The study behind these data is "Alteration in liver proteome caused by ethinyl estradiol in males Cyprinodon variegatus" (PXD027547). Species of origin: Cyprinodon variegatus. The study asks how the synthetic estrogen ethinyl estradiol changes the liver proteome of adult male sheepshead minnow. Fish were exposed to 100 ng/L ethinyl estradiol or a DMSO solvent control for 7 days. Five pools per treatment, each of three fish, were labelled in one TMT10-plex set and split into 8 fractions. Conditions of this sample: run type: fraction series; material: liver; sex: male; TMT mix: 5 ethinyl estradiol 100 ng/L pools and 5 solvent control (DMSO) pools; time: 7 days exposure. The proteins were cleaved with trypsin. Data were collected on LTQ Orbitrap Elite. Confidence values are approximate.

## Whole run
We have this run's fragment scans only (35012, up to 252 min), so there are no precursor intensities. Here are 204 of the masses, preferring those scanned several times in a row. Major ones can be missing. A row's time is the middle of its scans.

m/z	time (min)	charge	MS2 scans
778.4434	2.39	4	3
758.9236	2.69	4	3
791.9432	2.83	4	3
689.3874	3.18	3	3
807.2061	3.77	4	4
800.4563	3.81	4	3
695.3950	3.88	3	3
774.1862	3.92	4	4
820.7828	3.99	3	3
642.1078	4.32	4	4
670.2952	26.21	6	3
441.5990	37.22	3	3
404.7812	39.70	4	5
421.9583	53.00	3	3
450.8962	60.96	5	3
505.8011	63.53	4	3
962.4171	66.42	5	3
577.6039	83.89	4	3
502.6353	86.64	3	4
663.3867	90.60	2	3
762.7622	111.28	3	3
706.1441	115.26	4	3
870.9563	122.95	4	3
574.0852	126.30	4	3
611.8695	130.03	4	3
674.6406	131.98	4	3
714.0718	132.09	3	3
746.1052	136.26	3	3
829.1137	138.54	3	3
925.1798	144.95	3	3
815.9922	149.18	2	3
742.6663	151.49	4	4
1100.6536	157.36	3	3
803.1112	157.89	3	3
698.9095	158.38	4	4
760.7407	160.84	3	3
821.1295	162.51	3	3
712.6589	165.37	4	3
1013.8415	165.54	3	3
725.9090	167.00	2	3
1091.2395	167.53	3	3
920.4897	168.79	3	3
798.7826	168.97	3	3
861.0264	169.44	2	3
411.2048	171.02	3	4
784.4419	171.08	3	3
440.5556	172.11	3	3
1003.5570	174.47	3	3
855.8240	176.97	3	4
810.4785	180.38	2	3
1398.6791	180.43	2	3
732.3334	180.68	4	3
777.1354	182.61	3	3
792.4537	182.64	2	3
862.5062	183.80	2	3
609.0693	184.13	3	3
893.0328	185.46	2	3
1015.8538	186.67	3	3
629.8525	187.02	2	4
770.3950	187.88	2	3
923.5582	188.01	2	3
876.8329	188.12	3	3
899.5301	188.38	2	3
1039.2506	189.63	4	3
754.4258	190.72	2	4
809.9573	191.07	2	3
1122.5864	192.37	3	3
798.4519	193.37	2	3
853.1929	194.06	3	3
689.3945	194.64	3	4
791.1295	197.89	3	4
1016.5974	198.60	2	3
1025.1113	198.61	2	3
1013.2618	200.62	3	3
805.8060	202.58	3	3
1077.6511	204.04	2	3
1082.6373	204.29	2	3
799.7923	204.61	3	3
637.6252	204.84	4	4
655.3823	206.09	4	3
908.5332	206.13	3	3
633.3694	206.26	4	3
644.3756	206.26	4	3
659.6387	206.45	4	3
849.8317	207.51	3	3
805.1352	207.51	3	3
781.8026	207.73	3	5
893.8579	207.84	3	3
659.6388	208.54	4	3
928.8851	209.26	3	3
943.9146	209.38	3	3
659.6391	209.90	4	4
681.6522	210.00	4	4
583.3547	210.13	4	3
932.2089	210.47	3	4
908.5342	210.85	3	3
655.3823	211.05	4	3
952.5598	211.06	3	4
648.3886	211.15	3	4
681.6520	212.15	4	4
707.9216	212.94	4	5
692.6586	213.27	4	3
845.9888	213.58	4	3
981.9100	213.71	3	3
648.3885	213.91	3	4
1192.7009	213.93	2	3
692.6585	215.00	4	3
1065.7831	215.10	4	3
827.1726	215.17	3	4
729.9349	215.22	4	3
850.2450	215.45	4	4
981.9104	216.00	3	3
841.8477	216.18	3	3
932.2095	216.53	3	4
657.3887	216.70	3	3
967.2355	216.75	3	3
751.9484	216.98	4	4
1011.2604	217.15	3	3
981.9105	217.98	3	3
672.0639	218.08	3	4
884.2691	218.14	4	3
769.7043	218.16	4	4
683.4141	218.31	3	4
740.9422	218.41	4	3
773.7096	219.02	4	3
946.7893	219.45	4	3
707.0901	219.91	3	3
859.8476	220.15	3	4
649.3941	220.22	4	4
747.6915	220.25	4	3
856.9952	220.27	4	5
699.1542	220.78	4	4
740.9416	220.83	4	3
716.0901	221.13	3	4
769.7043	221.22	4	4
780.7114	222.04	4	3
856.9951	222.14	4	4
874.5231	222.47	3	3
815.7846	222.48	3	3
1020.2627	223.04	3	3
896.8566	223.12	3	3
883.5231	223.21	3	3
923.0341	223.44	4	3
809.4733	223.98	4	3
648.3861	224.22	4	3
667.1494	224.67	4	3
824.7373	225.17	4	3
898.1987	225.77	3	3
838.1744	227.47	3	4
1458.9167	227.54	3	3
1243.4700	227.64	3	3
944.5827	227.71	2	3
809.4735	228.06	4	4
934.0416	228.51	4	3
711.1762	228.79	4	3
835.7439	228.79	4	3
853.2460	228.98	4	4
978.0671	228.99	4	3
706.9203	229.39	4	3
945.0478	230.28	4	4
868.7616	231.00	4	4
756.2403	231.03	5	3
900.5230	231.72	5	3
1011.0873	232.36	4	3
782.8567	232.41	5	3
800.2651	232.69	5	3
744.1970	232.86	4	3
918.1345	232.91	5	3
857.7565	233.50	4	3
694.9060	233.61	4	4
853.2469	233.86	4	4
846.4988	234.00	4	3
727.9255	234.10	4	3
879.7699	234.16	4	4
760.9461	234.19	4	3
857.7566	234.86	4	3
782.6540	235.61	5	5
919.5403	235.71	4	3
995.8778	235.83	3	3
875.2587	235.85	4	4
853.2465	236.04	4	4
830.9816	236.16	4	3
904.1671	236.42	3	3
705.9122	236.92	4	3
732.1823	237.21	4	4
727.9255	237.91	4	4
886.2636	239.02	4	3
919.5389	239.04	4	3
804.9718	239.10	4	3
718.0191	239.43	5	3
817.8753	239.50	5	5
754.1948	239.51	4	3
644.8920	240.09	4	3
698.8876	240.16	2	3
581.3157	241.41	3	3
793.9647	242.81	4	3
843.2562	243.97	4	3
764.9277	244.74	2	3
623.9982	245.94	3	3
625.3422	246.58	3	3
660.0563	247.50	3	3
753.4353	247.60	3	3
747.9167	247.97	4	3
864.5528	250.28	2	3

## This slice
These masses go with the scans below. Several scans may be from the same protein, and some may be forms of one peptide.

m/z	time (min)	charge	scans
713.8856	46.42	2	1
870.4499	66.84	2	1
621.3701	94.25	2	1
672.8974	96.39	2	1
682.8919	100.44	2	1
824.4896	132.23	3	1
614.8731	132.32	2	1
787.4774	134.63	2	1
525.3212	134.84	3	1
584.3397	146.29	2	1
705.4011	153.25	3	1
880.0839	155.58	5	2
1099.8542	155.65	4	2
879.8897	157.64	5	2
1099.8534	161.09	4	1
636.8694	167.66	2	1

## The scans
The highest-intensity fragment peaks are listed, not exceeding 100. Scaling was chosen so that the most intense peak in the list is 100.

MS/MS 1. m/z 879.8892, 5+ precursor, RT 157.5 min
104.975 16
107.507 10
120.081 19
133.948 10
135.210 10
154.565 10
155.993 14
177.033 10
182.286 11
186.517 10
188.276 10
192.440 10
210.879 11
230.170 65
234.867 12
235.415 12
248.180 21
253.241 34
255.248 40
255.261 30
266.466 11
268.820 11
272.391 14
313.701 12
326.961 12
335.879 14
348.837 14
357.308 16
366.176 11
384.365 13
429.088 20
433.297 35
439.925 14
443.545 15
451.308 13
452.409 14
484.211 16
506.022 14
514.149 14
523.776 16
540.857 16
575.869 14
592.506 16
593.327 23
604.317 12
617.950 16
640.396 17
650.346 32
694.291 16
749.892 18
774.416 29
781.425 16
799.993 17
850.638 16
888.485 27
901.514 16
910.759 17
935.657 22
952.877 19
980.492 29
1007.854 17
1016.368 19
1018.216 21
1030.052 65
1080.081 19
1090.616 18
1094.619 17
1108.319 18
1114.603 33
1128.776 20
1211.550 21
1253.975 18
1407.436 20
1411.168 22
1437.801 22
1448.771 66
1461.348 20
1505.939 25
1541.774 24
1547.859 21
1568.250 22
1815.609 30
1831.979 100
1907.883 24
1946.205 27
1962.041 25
Peak identities: 433.30 (y2 +GK(tmt)) | 593.33 (y3 +C(cam)) | 650.35 (y4 +G) | 980.49 (y8) | 604.32 (b8^2+) | 1448.77 (b10 +IQ) | 1547.86 (b11 +V) | 774.42 (b11^2+) | 1831.98 (b14 +LNG) | 1030.05 (b16^2+ +LN) | 1114.60 (b18-17^2+) | 640.40 (internal K(tmt)PGQ) | 120.08 (immonium F) | 230.17 (whole tag)
Interpretation: (tmt)-FTYPTRPDIQVLNGLNVSVK(tmt)PGQTLAFVGSSGC(cam)GK(tmt)
Certainty: probable
From: Bile salt export pump (A0A3Q2CPU0)

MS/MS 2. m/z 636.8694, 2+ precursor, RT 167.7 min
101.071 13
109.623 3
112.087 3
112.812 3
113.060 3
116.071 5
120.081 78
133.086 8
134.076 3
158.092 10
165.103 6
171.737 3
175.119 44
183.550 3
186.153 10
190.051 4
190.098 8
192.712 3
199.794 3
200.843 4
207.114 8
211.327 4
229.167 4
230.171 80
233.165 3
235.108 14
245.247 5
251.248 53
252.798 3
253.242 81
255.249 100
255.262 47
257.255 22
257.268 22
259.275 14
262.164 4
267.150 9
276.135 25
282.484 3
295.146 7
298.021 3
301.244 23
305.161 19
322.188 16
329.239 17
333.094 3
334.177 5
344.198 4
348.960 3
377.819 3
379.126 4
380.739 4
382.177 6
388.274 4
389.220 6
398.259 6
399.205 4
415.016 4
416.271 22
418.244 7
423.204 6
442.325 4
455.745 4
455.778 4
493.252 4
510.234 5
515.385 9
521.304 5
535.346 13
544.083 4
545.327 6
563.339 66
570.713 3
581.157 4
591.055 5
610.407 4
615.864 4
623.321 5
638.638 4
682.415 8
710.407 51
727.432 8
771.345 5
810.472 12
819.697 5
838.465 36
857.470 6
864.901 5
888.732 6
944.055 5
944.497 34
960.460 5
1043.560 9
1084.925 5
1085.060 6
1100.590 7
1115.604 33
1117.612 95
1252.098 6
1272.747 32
Peak identities: 175.12 (y1 +R) | 322.19 (y2 +F) | 857.47 (y6) | 944.50 (y7 +S) | 329.24 (b1 +(tmt)-V) | 416.27 (b2 +S) | 563.34 (b3 +F) | 710.41 (b4 +F) | 838.47 (b5 +Q) | 158.09 (y1-17) | 305.16 (y2-17) | 418.24 (y3-17) | 398.26 (b2-18) | 545.33 (b3-18) | 301.24 (a1) | 388.27 (a2) | 535.35 (a3) | 682.42 (a4) | 810.47 (a5) | 382.18 (internal SFF) | 389.22 (internal FQL) | 423.20 (internal FFQ) | 510.23 (internal SFFQ) | 101.07 (immonium Q) | 112.09 (immonium R-17) | 120.08 (immonium F) | 230.17 (whole tag)
Interpretation: (tmt)-VSFFQLFR
Certainty: secure
From: Bile salt export pump (A0A3Q2CPU0)

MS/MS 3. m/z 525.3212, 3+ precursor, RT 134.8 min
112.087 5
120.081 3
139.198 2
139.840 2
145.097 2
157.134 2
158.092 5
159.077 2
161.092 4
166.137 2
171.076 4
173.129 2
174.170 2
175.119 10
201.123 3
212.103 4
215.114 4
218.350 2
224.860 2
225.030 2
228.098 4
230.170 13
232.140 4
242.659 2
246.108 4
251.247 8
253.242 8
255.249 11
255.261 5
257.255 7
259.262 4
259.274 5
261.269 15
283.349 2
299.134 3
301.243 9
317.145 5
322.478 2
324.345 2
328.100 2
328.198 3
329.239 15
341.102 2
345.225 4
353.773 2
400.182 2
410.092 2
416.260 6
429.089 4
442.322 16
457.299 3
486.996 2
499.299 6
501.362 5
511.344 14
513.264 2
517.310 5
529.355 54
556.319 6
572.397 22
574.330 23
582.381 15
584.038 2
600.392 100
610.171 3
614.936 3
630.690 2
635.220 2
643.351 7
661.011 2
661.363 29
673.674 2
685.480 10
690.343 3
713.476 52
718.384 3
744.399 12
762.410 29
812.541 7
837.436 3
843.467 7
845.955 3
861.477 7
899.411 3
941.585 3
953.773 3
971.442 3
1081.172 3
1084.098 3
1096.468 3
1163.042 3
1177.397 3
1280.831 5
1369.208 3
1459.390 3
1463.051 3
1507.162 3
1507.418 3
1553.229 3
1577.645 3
Peak identities: 175.12 (y1 +R) | 232.14 (y2 +G) | 345.23 (y3 +L) | 416.26 (y4 +A) | 517.31 (y5 +T) | 574.33 (y6 +G) | 661.36 (y7 +S) | 762.41 (y8 +T) | 861.48 (y9 +V) | 329.24 (b1 +(tmt)-V) | 442.32 (b2 +I) | 529.36 (b3 +S) | 600.39 (b4 +A) | 713.48 (b5 +I) | 812.54 (b6 +V) | 158.09 (y1-17) | 215.11 (y2-17) | 328.20 (y3-17) | 499.30 (y5-18) | 556.32 (y6-18) | 643.35 (y7-18) | 744.40 (y8-18) | 843.47 (y9-18) | 511.34 (b3-18) | 582.38 (b4-18) | 301.24 (a1) | 501.36 (a3) | 572.40 (a4) | 685.48 (a5) | 159.08 (internal SA) | 173.13 (internal IS-28) | 201.12 (internal IS) | 228.10 (internal TSG-18) | 246.11 (internal TSG) | 317.15 (internal SGTA) | 112.09 (immonium R-17) | 230.17 (whole tag)
Interpretation: (tmt)-VISAIVTSGTALGR
Certainty: secure
From: Bile salt export pump (A0A3Q2CPU0)

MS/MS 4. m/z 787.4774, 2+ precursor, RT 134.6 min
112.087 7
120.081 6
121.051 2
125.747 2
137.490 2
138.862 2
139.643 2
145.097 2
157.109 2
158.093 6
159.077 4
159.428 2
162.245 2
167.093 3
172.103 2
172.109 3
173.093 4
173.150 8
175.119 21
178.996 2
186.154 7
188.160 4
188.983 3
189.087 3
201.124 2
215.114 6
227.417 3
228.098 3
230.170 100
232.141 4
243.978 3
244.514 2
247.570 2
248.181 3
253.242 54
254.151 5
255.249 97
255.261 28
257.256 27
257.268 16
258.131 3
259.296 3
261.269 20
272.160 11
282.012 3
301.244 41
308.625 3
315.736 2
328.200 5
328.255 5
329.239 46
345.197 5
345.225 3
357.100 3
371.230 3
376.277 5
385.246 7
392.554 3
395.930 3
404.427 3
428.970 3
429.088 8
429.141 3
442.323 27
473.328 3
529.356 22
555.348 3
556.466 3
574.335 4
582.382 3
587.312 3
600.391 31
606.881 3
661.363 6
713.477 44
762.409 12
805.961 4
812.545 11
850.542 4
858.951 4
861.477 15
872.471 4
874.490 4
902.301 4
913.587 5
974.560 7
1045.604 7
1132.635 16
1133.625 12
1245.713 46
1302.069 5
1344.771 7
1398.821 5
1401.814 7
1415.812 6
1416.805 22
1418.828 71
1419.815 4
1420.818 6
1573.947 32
Same neutral mass as scan 3, at another charge and at about the same time. Shared peaks include scan 3's b6, y1, y2, y3, y6, y7, y8 and y9.
Peak identities: 175.12 (y1 +R) | 232.14 (y2 +G) | 345.23 (y3 +L) | 574.34 (y6 +GTA) | 661.36 (y7 +S) | 762.41 (y8 +T) | 861.48 (y9 +V) | 974.56 (y10 +I) | 1045.60 (y11 +A) | 1132.64 (y12 +S) | 1245.71 (y13 +I) | 329.24 (b1 +(tmt)-V) | 442.32 (b2 +I) | 529.36 (b3 +S) | 600.39 (b4 +A) | 713.48 (b5 +I) | 812.55 (b6 +V) | 913.59 (b7 +T) | 157.11 (y1-18) | 158.09 (y1-17) | 215.11 (y2-17) | 328.20 (y3-17) | 582.38 (b4-18) | 301.24 (a1) | 1573.95 (parent) | 254.15 (internal ISA-18) | 272.16 (internal ISA) | 371.23 (internal SAIV) | 385.25 (internal ISAI) | 112.09 (immonium R-17) | 230.17 (whole tag)
Interpretation: (tmt)-VISAIVTSGTALGR
Certainty: secure
From: Bile salt export pump (A0A3Q2CPU0)

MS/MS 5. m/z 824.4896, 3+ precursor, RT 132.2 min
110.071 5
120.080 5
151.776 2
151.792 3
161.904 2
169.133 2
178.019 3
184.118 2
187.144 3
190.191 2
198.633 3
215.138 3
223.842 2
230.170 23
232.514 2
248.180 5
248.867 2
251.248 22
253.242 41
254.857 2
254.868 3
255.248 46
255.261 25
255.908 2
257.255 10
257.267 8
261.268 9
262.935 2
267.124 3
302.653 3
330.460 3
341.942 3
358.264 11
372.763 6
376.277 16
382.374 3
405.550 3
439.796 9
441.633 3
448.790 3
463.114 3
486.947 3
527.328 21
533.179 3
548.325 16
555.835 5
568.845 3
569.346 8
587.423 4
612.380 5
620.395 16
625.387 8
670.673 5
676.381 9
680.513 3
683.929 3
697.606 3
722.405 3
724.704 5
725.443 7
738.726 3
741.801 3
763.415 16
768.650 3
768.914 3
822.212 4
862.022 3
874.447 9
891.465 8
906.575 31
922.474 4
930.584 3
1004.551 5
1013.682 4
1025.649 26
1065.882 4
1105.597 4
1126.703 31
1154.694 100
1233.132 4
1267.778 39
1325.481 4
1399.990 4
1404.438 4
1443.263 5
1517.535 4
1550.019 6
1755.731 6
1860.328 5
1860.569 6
Peak identities: 376.28 (y1 +K(tmt)) | 548.33 (y3 +GD) | 676.38 (y4 +Q) | 763.42 (y5 +S) | 891.47 (y6 +Q) | 1004.55 (y7 +L) | 1105.60 (y8 +T) | 587.42 (b1 +(tmt)-K(tmt)) | 906.58 (b4 +GVY) | 527.33 (b5^2+ +F) | 1154.69 (b6 +T) | 1267.78 (b7 +L) | 683.93 (b8^2+ +V) | 358.26 (y1-18) | 874.45 (y6-17) | 568.85 (b6-18^2+) | 569.35 (b6-17^2+) | 625.39 (b7-18^2+) | 725.44 (b9-18^2+) | 1126.70 (a6) | 120.08 (immonium F) | 230.17 (whole tag)
Interpretation: (tmt)-K(tmt)GVYFTLVTLQSQGDK(tmt)
Certainty: secure
From: Bile salt export pump (A0A3Q2CPU0)

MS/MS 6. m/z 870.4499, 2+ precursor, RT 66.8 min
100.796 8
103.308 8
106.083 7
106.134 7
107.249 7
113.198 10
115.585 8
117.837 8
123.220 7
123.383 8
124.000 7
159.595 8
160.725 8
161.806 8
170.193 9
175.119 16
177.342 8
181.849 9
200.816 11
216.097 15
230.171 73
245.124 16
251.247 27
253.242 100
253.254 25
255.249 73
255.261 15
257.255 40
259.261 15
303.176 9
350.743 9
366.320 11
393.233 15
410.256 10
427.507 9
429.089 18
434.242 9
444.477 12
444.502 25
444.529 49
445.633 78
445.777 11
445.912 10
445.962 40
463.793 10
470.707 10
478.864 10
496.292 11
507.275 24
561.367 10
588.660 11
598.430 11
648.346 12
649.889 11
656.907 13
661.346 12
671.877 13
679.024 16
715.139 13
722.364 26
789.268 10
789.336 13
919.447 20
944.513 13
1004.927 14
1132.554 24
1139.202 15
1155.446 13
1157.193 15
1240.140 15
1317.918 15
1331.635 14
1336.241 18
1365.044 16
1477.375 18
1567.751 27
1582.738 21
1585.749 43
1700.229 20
Peak identities: 175.12 (y1 +R) | 393.23 (b1 +(tmt)-Y) | 507.28 (b2 +N) | 722.36 (b4 +TN) | 245.12 (y2-17) | 230.17 (whole tag)
Interpretation: (tmt)-YNTNVGSQGSQLSR
Certainty: probable
From: Bile salt export pump (A0A3Q2CPU0)

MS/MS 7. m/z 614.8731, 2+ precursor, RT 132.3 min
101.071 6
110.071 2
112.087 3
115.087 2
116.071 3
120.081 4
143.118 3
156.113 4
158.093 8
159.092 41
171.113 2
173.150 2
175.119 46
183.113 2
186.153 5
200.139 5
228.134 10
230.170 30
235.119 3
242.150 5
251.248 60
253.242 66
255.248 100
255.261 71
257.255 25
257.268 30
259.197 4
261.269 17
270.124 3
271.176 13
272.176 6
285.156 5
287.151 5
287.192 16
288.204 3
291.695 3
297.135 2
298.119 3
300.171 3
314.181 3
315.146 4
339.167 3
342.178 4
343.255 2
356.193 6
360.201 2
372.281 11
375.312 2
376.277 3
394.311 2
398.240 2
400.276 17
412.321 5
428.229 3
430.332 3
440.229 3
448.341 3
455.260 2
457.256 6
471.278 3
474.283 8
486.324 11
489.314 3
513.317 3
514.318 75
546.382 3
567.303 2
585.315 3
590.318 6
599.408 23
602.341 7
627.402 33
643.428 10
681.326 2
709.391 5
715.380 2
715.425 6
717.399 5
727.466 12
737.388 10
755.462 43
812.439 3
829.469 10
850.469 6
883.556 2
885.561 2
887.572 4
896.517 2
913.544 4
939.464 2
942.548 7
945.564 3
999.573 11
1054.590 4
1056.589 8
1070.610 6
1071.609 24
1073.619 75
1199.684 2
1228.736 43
Peak identities: 175.12 (y1 +R) | 288.20 (y2 +L) | 474.28 (y3 +W) | 602.34 (y4 +Q) | 715.43 (y5 +I) | 829.47 (y6 +N) | 942.55 (y7 +L) | 287.19 (b1 +(tmt)-G) | 400.28 (b2 +L) | 514.32 (b3 +N) | 627.40 (b4 +I) | 755.46 (b5 +Q) | 158.09 (y1-17) | 271.18 (y2-17) | 457.26 (y3-17) | 585.32 (y4-17) | 812.44 (y6-17) | 259.20 (a1) | 372.28 (a2) | 486.32 (a3) | 599.41 (a4) | 727.47 (a5) | 1228.74 (parent) | 356.19 (internal NIQ) | 428.23 (internal IQW) | 101.07 (immonium Q) | 112.09 (immonium R-17) | 159.09 (immonium W) | 230.17 (whole tag)
Interpretation: (tmt)-GLNIQWLR
Certainty: secure
From: Bile salt export pump (A0A3Q2CPU0)

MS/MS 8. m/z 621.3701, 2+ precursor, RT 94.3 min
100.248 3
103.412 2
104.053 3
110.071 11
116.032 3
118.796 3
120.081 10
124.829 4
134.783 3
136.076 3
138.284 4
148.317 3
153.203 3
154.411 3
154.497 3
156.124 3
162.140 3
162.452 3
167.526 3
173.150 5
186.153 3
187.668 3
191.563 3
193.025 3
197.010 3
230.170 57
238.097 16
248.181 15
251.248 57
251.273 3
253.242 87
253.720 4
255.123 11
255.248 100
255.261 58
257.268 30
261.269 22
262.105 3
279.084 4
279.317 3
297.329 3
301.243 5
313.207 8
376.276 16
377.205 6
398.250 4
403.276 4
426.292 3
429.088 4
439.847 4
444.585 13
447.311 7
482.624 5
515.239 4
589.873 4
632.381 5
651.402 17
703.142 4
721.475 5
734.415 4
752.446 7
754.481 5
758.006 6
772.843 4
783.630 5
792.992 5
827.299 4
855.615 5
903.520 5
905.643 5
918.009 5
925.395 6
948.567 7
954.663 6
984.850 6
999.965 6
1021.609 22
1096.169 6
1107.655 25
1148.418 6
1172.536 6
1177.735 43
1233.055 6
Peak identities: 376.28 (y1 +K(tmt)) | 447.31 (y2 +A) | 651.40 (y4 +GF) | 752.45 (y5 +T) | 377.21 (b1 +(tmt)-M(ox)) | 426.29 (b2-64) | 104.05 (immonium M) | 120.08 (immonium F) | 230.17 (whole tag)
Interpretation: (tmt)-M(ox)LTGFAK(tmt)
Certainty: favoured
From: Bile salt export pump (A0A3Q2CPU0), if the peptide is right

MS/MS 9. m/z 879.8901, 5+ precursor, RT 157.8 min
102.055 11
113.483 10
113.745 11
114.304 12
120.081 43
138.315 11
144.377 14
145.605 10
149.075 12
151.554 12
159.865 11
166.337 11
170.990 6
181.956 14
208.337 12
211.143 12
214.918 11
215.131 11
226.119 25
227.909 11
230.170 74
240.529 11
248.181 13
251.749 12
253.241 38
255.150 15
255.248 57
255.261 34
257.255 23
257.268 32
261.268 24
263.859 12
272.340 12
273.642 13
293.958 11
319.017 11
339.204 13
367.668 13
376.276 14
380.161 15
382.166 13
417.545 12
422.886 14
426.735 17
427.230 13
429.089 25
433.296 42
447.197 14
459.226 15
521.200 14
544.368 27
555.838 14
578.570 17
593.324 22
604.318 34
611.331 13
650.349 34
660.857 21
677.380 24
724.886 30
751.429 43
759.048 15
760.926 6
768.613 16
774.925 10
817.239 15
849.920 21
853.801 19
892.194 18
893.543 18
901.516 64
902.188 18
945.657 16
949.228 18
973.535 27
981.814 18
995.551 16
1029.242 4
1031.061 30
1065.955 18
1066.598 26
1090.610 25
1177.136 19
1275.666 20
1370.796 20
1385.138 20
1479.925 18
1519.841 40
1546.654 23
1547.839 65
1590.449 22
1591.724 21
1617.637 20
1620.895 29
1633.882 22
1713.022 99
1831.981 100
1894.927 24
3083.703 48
Same precursor as scan 1 and at about the same time. Recurring here: that scan's b8^2+, b11, b14, y2, y3 and y4.
Peak identities: 376.28 (y1 +K(tmt)) | 433.30 (y2 +G) | 593.32 (y3 +C(cam)) | 650.35 (y4 +G) | 995.55 (b6) | 604.32 (b8^2+ +PD) | 660.86 (b9^2+ +I) | 724.89 (b10^2+ +Q) | 1547.84 (b11 +V) | 1831.98 (b14 +LNG) | 1066.60 (b25^3+) | 1519.84 (a11) | 544.37 (internal SVK(tmt)) | 120.08 (immonium F) | 230.17 (whole tag)
Interpretation: (tmt)-FTYPTRPDIQVLNGLNVSVK(tmt)PGQTLAFVGSSGC(cam)GK(tmt)
Certainty: probable
From: Bile salt export pump (A0A3Q2CPU0)

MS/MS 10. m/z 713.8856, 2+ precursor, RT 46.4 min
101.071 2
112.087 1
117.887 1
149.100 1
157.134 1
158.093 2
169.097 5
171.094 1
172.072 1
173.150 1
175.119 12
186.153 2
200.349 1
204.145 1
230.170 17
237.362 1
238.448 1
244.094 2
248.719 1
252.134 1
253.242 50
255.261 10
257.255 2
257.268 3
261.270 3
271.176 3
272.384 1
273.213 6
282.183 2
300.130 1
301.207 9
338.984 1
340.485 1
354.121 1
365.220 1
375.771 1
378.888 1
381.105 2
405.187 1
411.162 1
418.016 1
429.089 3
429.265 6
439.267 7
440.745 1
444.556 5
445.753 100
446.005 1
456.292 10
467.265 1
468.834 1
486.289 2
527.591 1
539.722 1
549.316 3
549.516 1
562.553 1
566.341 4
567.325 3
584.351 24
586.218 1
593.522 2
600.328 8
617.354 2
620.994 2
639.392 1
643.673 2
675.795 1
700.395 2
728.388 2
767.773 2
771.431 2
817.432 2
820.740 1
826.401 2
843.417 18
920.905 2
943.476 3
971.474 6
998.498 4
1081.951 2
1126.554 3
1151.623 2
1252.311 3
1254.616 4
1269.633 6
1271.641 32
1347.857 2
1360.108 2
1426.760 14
Peak identities: 175.12 (y1 +R) | 456.29 (y4 +PAI) | 584.35 (y5 +Q) | 998.50 (y9) | 1126.55 (y10 +Q) | 301.21 (b1 +(tmt)-A) | 429.27 (b2 +Q) | 486.29 (b3 +G) | 600.33 (b4 +N) | 728.39 (b5 +Q) | 843.42 (b6 +D) | 971.47 (b7 +Q) | 158.09 (y1-17) | 271.18 (y2-17) | 439.27 (y4-17) | 567.33 (y5-17) | 273.21 (a1) | 700.40 (a5) | 943.48 (a7) | 1426.76 (parent) | 282.18 (internal PAI) | 300.13 (internal QGN) | 101.07 (immonium Q) | 112.09 (immonium R-17) | 230.17 (whole tag)
Interpretation: (tmt)-AQGNQDQPAIR
Certainty: secure
From: Bile salt export pump (A0A3Q2CPU0)

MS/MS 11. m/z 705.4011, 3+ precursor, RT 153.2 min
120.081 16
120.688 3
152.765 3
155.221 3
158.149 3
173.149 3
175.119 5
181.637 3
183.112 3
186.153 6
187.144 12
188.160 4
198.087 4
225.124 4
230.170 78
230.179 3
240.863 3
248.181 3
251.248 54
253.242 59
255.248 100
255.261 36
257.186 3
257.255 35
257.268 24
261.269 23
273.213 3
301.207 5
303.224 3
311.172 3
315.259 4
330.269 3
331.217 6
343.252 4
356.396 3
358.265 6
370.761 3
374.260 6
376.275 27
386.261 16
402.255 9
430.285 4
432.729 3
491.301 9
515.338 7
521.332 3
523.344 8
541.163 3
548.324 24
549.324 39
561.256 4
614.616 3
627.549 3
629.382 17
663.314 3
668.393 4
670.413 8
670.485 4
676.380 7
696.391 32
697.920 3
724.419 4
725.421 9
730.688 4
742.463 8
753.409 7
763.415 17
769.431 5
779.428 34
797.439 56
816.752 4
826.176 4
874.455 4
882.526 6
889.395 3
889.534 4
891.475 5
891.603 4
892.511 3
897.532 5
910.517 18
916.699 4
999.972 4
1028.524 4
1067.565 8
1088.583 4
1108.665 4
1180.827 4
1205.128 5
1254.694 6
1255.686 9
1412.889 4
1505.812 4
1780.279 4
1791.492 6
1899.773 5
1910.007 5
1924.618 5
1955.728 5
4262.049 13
Against scan 5, the neutral mass is about 357.27 Da lighter. Shared peaks include that scan's y1, y3, y4, y5 and y6. Shifted by that mass: that scan's b6 to 797.44 (b5 here), b7 to 910.52 (b6 here).
Peak identities: 376.28 (y1 +K(tmt)) | 491.30 (y2 +D) | 548.32 (y3 +G) | 676.38 (y4 +Q) | 763.42 (y5 +S) | 891.48 (y6 +Q) | 386.26 (b2 +(tmt)-GV) | 549.32 (b3 +Y) | 696.39 (b4 +F) | 797.44 (b5 +T) | 910.52 (b6 +L) | 1088.58 (y8-17) | 779.43 (b5-18) | 892.51 (b6-18) | 358.27 (a2) | 521.33 (a3) | 668.39 (a4) | 882.53 (a6) | 120.08 (immonium F) | 230.17 (whole tag)
Interpretation: (tmt)-GVYFTLVTLQSQGDK(tmt)
Certainty: secure
From: Bile salt export pump (A0A3Q2CPU0)

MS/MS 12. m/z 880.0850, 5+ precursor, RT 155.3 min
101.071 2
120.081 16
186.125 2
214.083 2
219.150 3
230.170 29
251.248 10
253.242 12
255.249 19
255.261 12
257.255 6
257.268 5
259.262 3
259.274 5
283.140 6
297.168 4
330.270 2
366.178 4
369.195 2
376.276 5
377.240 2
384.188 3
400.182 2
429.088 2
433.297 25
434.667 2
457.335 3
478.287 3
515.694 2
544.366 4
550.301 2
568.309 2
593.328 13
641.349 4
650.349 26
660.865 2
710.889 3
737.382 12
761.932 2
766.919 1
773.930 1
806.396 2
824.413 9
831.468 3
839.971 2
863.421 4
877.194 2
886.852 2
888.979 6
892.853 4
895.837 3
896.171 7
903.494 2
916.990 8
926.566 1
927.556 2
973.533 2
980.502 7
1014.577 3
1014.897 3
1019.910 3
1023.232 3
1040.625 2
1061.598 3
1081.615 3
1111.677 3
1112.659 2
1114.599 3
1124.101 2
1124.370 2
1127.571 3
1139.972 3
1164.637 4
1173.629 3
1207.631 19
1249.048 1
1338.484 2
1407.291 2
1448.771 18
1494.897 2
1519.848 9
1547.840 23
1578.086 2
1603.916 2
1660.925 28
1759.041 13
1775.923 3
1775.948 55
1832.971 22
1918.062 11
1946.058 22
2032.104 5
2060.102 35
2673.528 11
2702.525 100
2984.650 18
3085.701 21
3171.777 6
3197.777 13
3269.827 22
Against scan 9, this peptide measures about 0.97 Da heavier. Shared peaks include that scan's b9^2+, b11, y1, y2, y3 and y4. Moved by the same mass: scan 9's b14 to 1832.97.
Peak identities: 376.28 (y1 +K(tmt)) | 433.30 (y2 +G) | 593.33 (y3 +C(cam)) | 297.17 (y3^2+) | 650.35 (y4 +G) | 737.38 (y5 +S) | 369.20 (y5^2+) | 824.41 (y6 +S) | 980.50 (y8 +VG) | 1127.57 (y9 +F) | 377.24 (b1 +(tmt)-F) | 478.29 (b2 +T) | 641.35 (b3 +Y) | 1207.63 (b8) | 660.87 (b9^2+ +I) | 1448.77 (b10 +Q) | 1547.84 (b11 +V) | 1660.93 (b12 +L) | 1775.95 (b13 +N(deam)) | 1832.97 (b14 +G) | 916.99 (b14^2+) | 1946.06 (b15 +L) | 973.53 (b15^2+) | 2060.10 (b16 +N) | 2702.53 (b20) | 2984.65 (b23 +PGQ) | 3085.70 (b24 +T) | 3269.83 (b26 +LA) | 806.40 (y6-18) | 863.42 (y7-18) | 3171.78 (y27-18) | 1114.60 (b18-18^2+) | 1519.85 (a11) | 1918.06 (a15) | 2032.10 (a16) | 283.14 (internal PGQ) | 384.19 (internal PGQT) | 400.18 (internal N(deam)GLN) | 457.34 (internal VK(tmt)) | 544.37 (internal SVK(tmt)) | 568.31 (internal PGQTLA) | 101.07 (immonium Q) | 120.08 (immonium F) | 230.17 (whole tag)
Interpretation: (tmt)-FTYPTRPDIQVLN(deam)GLNVSVK(tmt)PGQTLAFVGSSGC(cam)GK(tmt)
Certainty: secure
From: Bile salt export pump (A0A3Q2CPU0)

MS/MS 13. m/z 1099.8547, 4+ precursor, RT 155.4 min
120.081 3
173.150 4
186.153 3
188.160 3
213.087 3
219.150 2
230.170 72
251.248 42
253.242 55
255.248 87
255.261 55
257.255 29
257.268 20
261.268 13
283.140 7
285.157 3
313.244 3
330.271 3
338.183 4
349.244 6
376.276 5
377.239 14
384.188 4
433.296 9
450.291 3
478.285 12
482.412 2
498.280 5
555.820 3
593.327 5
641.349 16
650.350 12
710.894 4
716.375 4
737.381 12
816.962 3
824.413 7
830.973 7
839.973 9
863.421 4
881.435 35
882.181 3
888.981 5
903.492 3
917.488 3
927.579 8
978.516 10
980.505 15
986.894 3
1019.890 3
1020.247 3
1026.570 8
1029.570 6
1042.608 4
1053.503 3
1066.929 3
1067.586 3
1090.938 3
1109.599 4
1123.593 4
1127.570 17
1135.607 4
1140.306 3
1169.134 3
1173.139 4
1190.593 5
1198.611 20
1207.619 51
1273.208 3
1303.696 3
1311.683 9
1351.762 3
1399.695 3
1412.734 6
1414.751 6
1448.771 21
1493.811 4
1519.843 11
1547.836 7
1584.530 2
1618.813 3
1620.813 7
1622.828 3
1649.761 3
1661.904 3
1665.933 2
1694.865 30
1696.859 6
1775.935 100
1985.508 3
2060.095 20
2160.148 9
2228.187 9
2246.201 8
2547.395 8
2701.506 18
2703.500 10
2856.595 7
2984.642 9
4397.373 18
Same neutral mass as scan 12, in a different charge state and at about the same time. Recurring here: scan 12's y1, y2, y3, y4, y5, y6, y8 and y9.
Peak identities: 376.28 (y1 +K(tmt)) | 433.30 (y2 +G) | 593.33 (y3 +C(cam)) | 650.35 (y4 +G) | 737.38 (y5 +S) | 824.41 (y6 +S) | 881.44 (y7 +G) | 980.51 (y8 +V) | 1127.57 (y9 +F) | 1198.61 (y10 +A) | 1311.68 (y11 +L) | 1412.73 (y12 +T) | 1694.87 (y15 +PGQ) | 1026.57 (y16^2+ +K(tmt)) | 1169.13 (y19^2+ +VSV) | 377.24 (b1 +(tmt)-F) | 478.29 (b2 +T) | 641.35 (b3 +Y) | 498.28 (b6^2+ +PTR) | 1207.62 (b8 +PD) | 1448.77 (b10 +IQ) | 1547.84 (b11 +V) | 830.97 (b12^2+ +L) | 1775.94 (b13 +N(deam)) | 2060.10 (b16 +GLN) | 2246.20 (b18 +VS) | 1123.59 (b18^2+) | 1173.14 (b19^2+ +V) | 1351.76 (b20^2+ +K(tmt)) | 2856.60 (b22 +PG) | 2984.64 (b23 +Q) | 1066.93 (b25^3+ +TL) | 863.42 (y7-18) | 1067.59 (y17-17^2+) | 2547.40 (y21-17) | 978.52 (b6-17) | 1190.59 (b8-17) | 1303.70 (b9-17) | 716.38 (b10-17^2+) | 2228.19 (b18-18) | 349.24 (a1) | 450.29 (a2) | 1519.84 (a11) | 213.09 (internal PD) | 283.14 (internal PGQ) | 285.16 (internal GLN) | 384.19 (internal PGQT) | 120.08 (immonium F) | 230.17 (whole tag)
Interpretation: (tmt)-FTYPTRPDIQVLN(deam)GLNVSVK(tmt)PGQTLAFVGSSGC(cam)GK(tmt)
Certainty: probable
Could also be: (tmt)-FTYPTRPDIQVLNGLN(deam)VSVK(tmt)PGQTLAFVGSSGC(cam)GK(tmt) (outside chance)
From: Bile salt export pump (A0A3Q2CPU0)

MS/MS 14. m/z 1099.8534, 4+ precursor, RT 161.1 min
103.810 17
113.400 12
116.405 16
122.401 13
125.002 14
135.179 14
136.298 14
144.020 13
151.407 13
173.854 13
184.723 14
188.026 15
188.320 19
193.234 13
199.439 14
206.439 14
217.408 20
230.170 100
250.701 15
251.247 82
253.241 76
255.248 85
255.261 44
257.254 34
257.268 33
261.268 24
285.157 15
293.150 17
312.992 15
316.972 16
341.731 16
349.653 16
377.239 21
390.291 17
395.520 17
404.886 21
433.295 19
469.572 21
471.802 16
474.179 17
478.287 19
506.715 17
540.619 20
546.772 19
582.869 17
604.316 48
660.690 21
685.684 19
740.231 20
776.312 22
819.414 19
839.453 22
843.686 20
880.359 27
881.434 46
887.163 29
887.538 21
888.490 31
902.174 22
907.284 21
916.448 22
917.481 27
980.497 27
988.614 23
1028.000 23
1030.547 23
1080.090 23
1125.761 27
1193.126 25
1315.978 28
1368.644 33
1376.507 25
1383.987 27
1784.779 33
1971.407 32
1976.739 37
Same neutral mass as scan 12, at another charge, but 6 min later. The peaks in common include that scan's b1, b2, y2 and y8.
Peak identities: 433.30 (y2 +GK(tmt)) | 881.43 (y7) | 980.50 (y8 +V) | 377.24 (b1 +(tmt)-F) | 478.29 (b2 +T) | 839.45 (b5 +YPT) | 604.32 (b8^2+ +RPD) | 888.49 (b13^2+) | 1030.55 (b16^2+ +GLN) | 1080.09 (b17^2+ +V) | 230.17 (whole tag)
Interpretation: (tmt)-FTYPTRPDIQVLN(deam)GLNVSVK(tmt)PGQTLAFVGSSGC(cam)GK(tmt)
Certainty: probable
From: Bile salt export pump (A0A3Q2CPU0)

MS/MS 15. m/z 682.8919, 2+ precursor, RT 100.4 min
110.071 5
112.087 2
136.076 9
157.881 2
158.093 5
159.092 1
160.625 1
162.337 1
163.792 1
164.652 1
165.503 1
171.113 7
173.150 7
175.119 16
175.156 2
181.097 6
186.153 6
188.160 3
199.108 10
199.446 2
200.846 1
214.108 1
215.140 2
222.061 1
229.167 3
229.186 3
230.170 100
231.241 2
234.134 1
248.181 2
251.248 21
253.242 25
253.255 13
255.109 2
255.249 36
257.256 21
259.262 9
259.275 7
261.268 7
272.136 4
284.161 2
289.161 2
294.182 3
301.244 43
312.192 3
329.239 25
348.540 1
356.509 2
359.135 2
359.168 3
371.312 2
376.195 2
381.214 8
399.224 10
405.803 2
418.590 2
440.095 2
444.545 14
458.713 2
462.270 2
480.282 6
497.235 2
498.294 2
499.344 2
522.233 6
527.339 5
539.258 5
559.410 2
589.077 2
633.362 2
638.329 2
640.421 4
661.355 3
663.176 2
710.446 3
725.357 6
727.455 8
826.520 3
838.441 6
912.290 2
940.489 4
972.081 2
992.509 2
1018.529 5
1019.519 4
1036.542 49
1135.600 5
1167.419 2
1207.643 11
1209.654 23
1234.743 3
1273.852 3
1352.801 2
Peak identities: 175.12 (y1 +R) | 289.16 (y2 +N) | 376.20 (y3 +S) | 539.26 (y4 +Y) | 638.33 (y5 +V) | 725.36 (y6 +S) | 838.44 (y7 +I) | 1036.54 (y9 +PT) | 329.24 (b1 +(tmt)-V) | 527.34 (b3 +PT) | 640.42 (b4 +I) | 727.46 (b5 +S) | 826.52 (b6 +V) | 158.09 (y1-17) | 272.14 (y2-17) | 359.17 (y3-17) | 522.23 (y4-17) | 1018.53 (y9-18) | 1019.52 (y9-17) | 301.24 (a1) | 499.34 (a3) | 294.18 (internal PTI-18) | 312.19 (internal PTI) | 399.22 (internal PTIS) | 498.29 (internal PTISV) | 661.36 (internal PTISVY) | 112.09 (immonium R-17) | 136.08 (immonium Y) | 230.17 (whole tag)
Interpretation: (tmt)-VPTISVYSNR
Certainty: secure
From: Bile salt export pump (A0A3Q2CPU0)

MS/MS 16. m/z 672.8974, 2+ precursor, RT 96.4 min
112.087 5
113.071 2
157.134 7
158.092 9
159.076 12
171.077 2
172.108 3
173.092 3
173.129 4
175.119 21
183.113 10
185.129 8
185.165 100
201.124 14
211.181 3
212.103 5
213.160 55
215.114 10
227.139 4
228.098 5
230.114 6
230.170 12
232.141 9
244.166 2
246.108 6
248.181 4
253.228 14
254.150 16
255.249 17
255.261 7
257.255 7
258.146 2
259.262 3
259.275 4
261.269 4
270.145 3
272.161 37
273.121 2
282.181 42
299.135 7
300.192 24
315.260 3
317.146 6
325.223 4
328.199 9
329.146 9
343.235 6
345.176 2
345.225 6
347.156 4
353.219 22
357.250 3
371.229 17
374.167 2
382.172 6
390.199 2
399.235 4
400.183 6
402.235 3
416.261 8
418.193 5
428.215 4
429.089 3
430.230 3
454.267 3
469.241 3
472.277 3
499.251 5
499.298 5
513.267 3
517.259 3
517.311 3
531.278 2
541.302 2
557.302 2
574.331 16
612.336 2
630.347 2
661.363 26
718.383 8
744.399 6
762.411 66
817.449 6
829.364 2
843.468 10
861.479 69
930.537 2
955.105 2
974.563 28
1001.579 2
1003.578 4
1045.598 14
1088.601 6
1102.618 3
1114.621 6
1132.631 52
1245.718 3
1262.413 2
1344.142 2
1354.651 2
Against scan 4, this peptide measures about 229.16 Da lighter. The peaks in common include that scan's y6, y7, y8, y9, y10, y11, y12 and y13. Shifted by that mass: scan 4's b2 to 213.16, b3 to 300.19, b4 to 371.23.
Peak identities: 175.12 (y1 +R) | 232.14 (y2 +G) | 345.23 (y3 +L) | 416.26 (y4 +A) | 517.31 (y5 +T) | 574.33 (y6 +G) | 661.36 (y7 +S) | 762.41 (y8 +T) | 861.48 (y9 +V) | 974.56 (y10 +I) | 1045.60 (y11 +A) | 1132.63 (y12 +S) | 1245.72 (y13 +I) | 213.16 (b2 +VI) | 300.19 (b3 +S) | 371.23 (b4 +A) | 158.09 (y1-17) | 215.11 (y2-17) | 328.20 (y3-17) | 399.24 (y4-17) | 499.30 (y5-18) | 557.30 (y6-17) | 744.40 (y8-18) | 843.47 (y9-18) | 1114.62 (y12-18) | 282.18 (b3-18) | 353.22 (b4-18) | 185.17 (a2) | 343.24 (a4) | 157.13 (internal AI-28) | 159.08 (internal SA) | 173.09 (internal TA) | 173.13 (internal IS-28) | 183.11 (internal IS-18) | 185.13 (internal AI) | 201.12 (internal IS) | 212.10 (internal GTA-18) | 228.10 (internal TSG-18) | 230.11 (internal GTA) | 246.11 (internal TSG) | 254.15 (internal ISA-18) | 272.16 (internal ISA) | 317.15 (internal SGTA) | 345.18 (internal VTSG) | 347.16 (internal TSGT) | 112.09 (immonium R-17)
Interpretation: VISAIVTSGTALGR
Certainty: secure
From: Bile salt export pump (A0A3Q2CPU0)

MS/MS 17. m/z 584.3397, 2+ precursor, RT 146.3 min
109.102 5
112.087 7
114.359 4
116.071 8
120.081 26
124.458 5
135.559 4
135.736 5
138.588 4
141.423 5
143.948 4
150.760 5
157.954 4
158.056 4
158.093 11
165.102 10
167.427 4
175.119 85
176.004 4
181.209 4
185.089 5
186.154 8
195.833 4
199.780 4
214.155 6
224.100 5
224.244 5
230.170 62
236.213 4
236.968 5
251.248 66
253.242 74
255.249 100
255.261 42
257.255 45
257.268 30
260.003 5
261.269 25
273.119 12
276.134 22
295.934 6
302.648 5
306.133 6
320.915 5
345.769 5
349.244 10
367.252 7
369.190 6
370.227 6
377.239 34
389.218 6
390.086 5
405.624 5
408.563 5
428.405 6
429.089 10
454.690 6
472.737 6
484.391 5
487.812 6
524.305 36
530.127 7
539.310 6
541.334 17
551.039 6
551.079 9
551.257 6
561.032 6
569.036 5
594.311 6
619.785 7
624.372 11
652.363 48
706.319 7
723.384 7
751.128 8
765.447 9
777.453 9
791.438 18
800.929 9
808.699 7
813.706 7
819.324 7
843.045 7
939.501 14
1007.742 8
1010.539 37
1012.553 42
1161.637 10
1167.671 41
Peak identities: 175.12 (y1 +R) | 791.44 (y6) | 377.24 (b1 +(tmt)-F) | 524.31 (b2 +F) | 652.36 (b3 +Q) | 765.45 (b4 +L) | 158.09 (y1-17) | 273.12 (y2-17) | 349.24 (a1) | 624.37 (a3) | 1167.67 (parent) | 389.22 (internal FQL) | 112.09 (immonium R-17) | 120.08 (immonium F) | 230.17 (whole tag)
Interpretation: (tmt)-FFQLLDR
Certainty: probable
From: Bile salt export pump (A0A3Q2CPU0)

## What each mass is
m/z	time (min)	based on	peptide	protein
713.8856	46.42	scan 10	(tmt)-AQGNQDQPAIR	Bile salt export pump (A0A3Q2CPU0)
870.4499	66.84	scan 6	(tmt)-YNTNVGSQGSQLSR	Bile salt export pump (A0A3Q2CPU0)
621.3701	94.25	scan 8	(tmt)-M(ox)LTGFAK(tmt) (uncertain)	Bile salt export pump (A0A3Q2CPU0), if the peptide is right
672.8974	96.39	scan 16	VISAIVTSGTALGR	Bile salt export pump (A0A3Q2CPU0)
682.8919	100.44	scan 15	(tmt)-VPTISVYSNR	Bile salt export pump (A0A3Q2CPU0)
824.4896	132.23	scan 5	(tmt)-K(tmt)GVYFTLVTLQSQGDK(tmt)	Bile salt export pump (A0A3Q2CPU0)
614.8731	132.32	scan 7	(tmt)-GLNIQWLR	Bile salt export pump (A0A3Q2CPU0)
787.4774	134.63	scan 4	(tmt)-VISAIVTSGTALGR	Bile salt export pump (A0A3Q2CPU0)
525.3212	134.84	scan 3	(tmt)-VISAIVTSGTALGR	Bile salt export pump (A0A3Q2CPU0)
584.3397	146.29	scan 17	(tmt)-FFQLLDR	Bile salt export pump (A0A3Q2CPU0)
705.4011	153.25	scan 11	(tmt)-GVYFTLVTLQSQGDK(tmt)	Bile salt export pump (A0A3Q2CPU0)
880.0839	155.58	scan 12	(tmt)-FTYPTRPDIQVLN(deam)GLNVSVK(tmt)PGQTLAFVGSSGC(cam)GK(tmt)	Bile salt export pump (A0A3Q2CPU0)
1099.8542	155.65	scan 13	(tmt)-FTYPTRPDIQVLN(deam)GLNVSVK(tmt)PGQTLAFVGSSGC(cam)GK(tmt) (site uncertain)	Bile salt export pump (A0A3Q2CPU0)
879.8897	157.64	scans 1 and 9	(tmt)-FTYPTRPDIQVLNGLNVSVK(tmt)PGQTLAFVGSSGC(cam)GK(tmt)	Bile salt export pump (A0A3Q2CPU0)
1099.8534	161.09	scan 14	(tmt)-FTYPTRPDIQVLN(deam)GLNVSVK(tmt)PGQTLAFVGSSGC(cam)GK(tmt)	Bile salt export pump (A0A3Q2CPU0)
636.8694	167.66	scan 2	(tmt)-VSFFQLFR	Bile salt export pump (A0A3Q2CPU0)

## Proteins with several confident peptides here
- Scans 1, 2, 3, 4, 5, 6, 7, 9, 10, 11, 12, 13, 14, 15, 16 and 17: 10 peptides of Bile salt export pump (A0A3Q2CPU0). These scans cover residues 27-45, 503-510, 662-677, 994-1007, 1025-1041, 1059-1093 and 1182-1195 of its 1295 residues. Scan 8 may belong here too.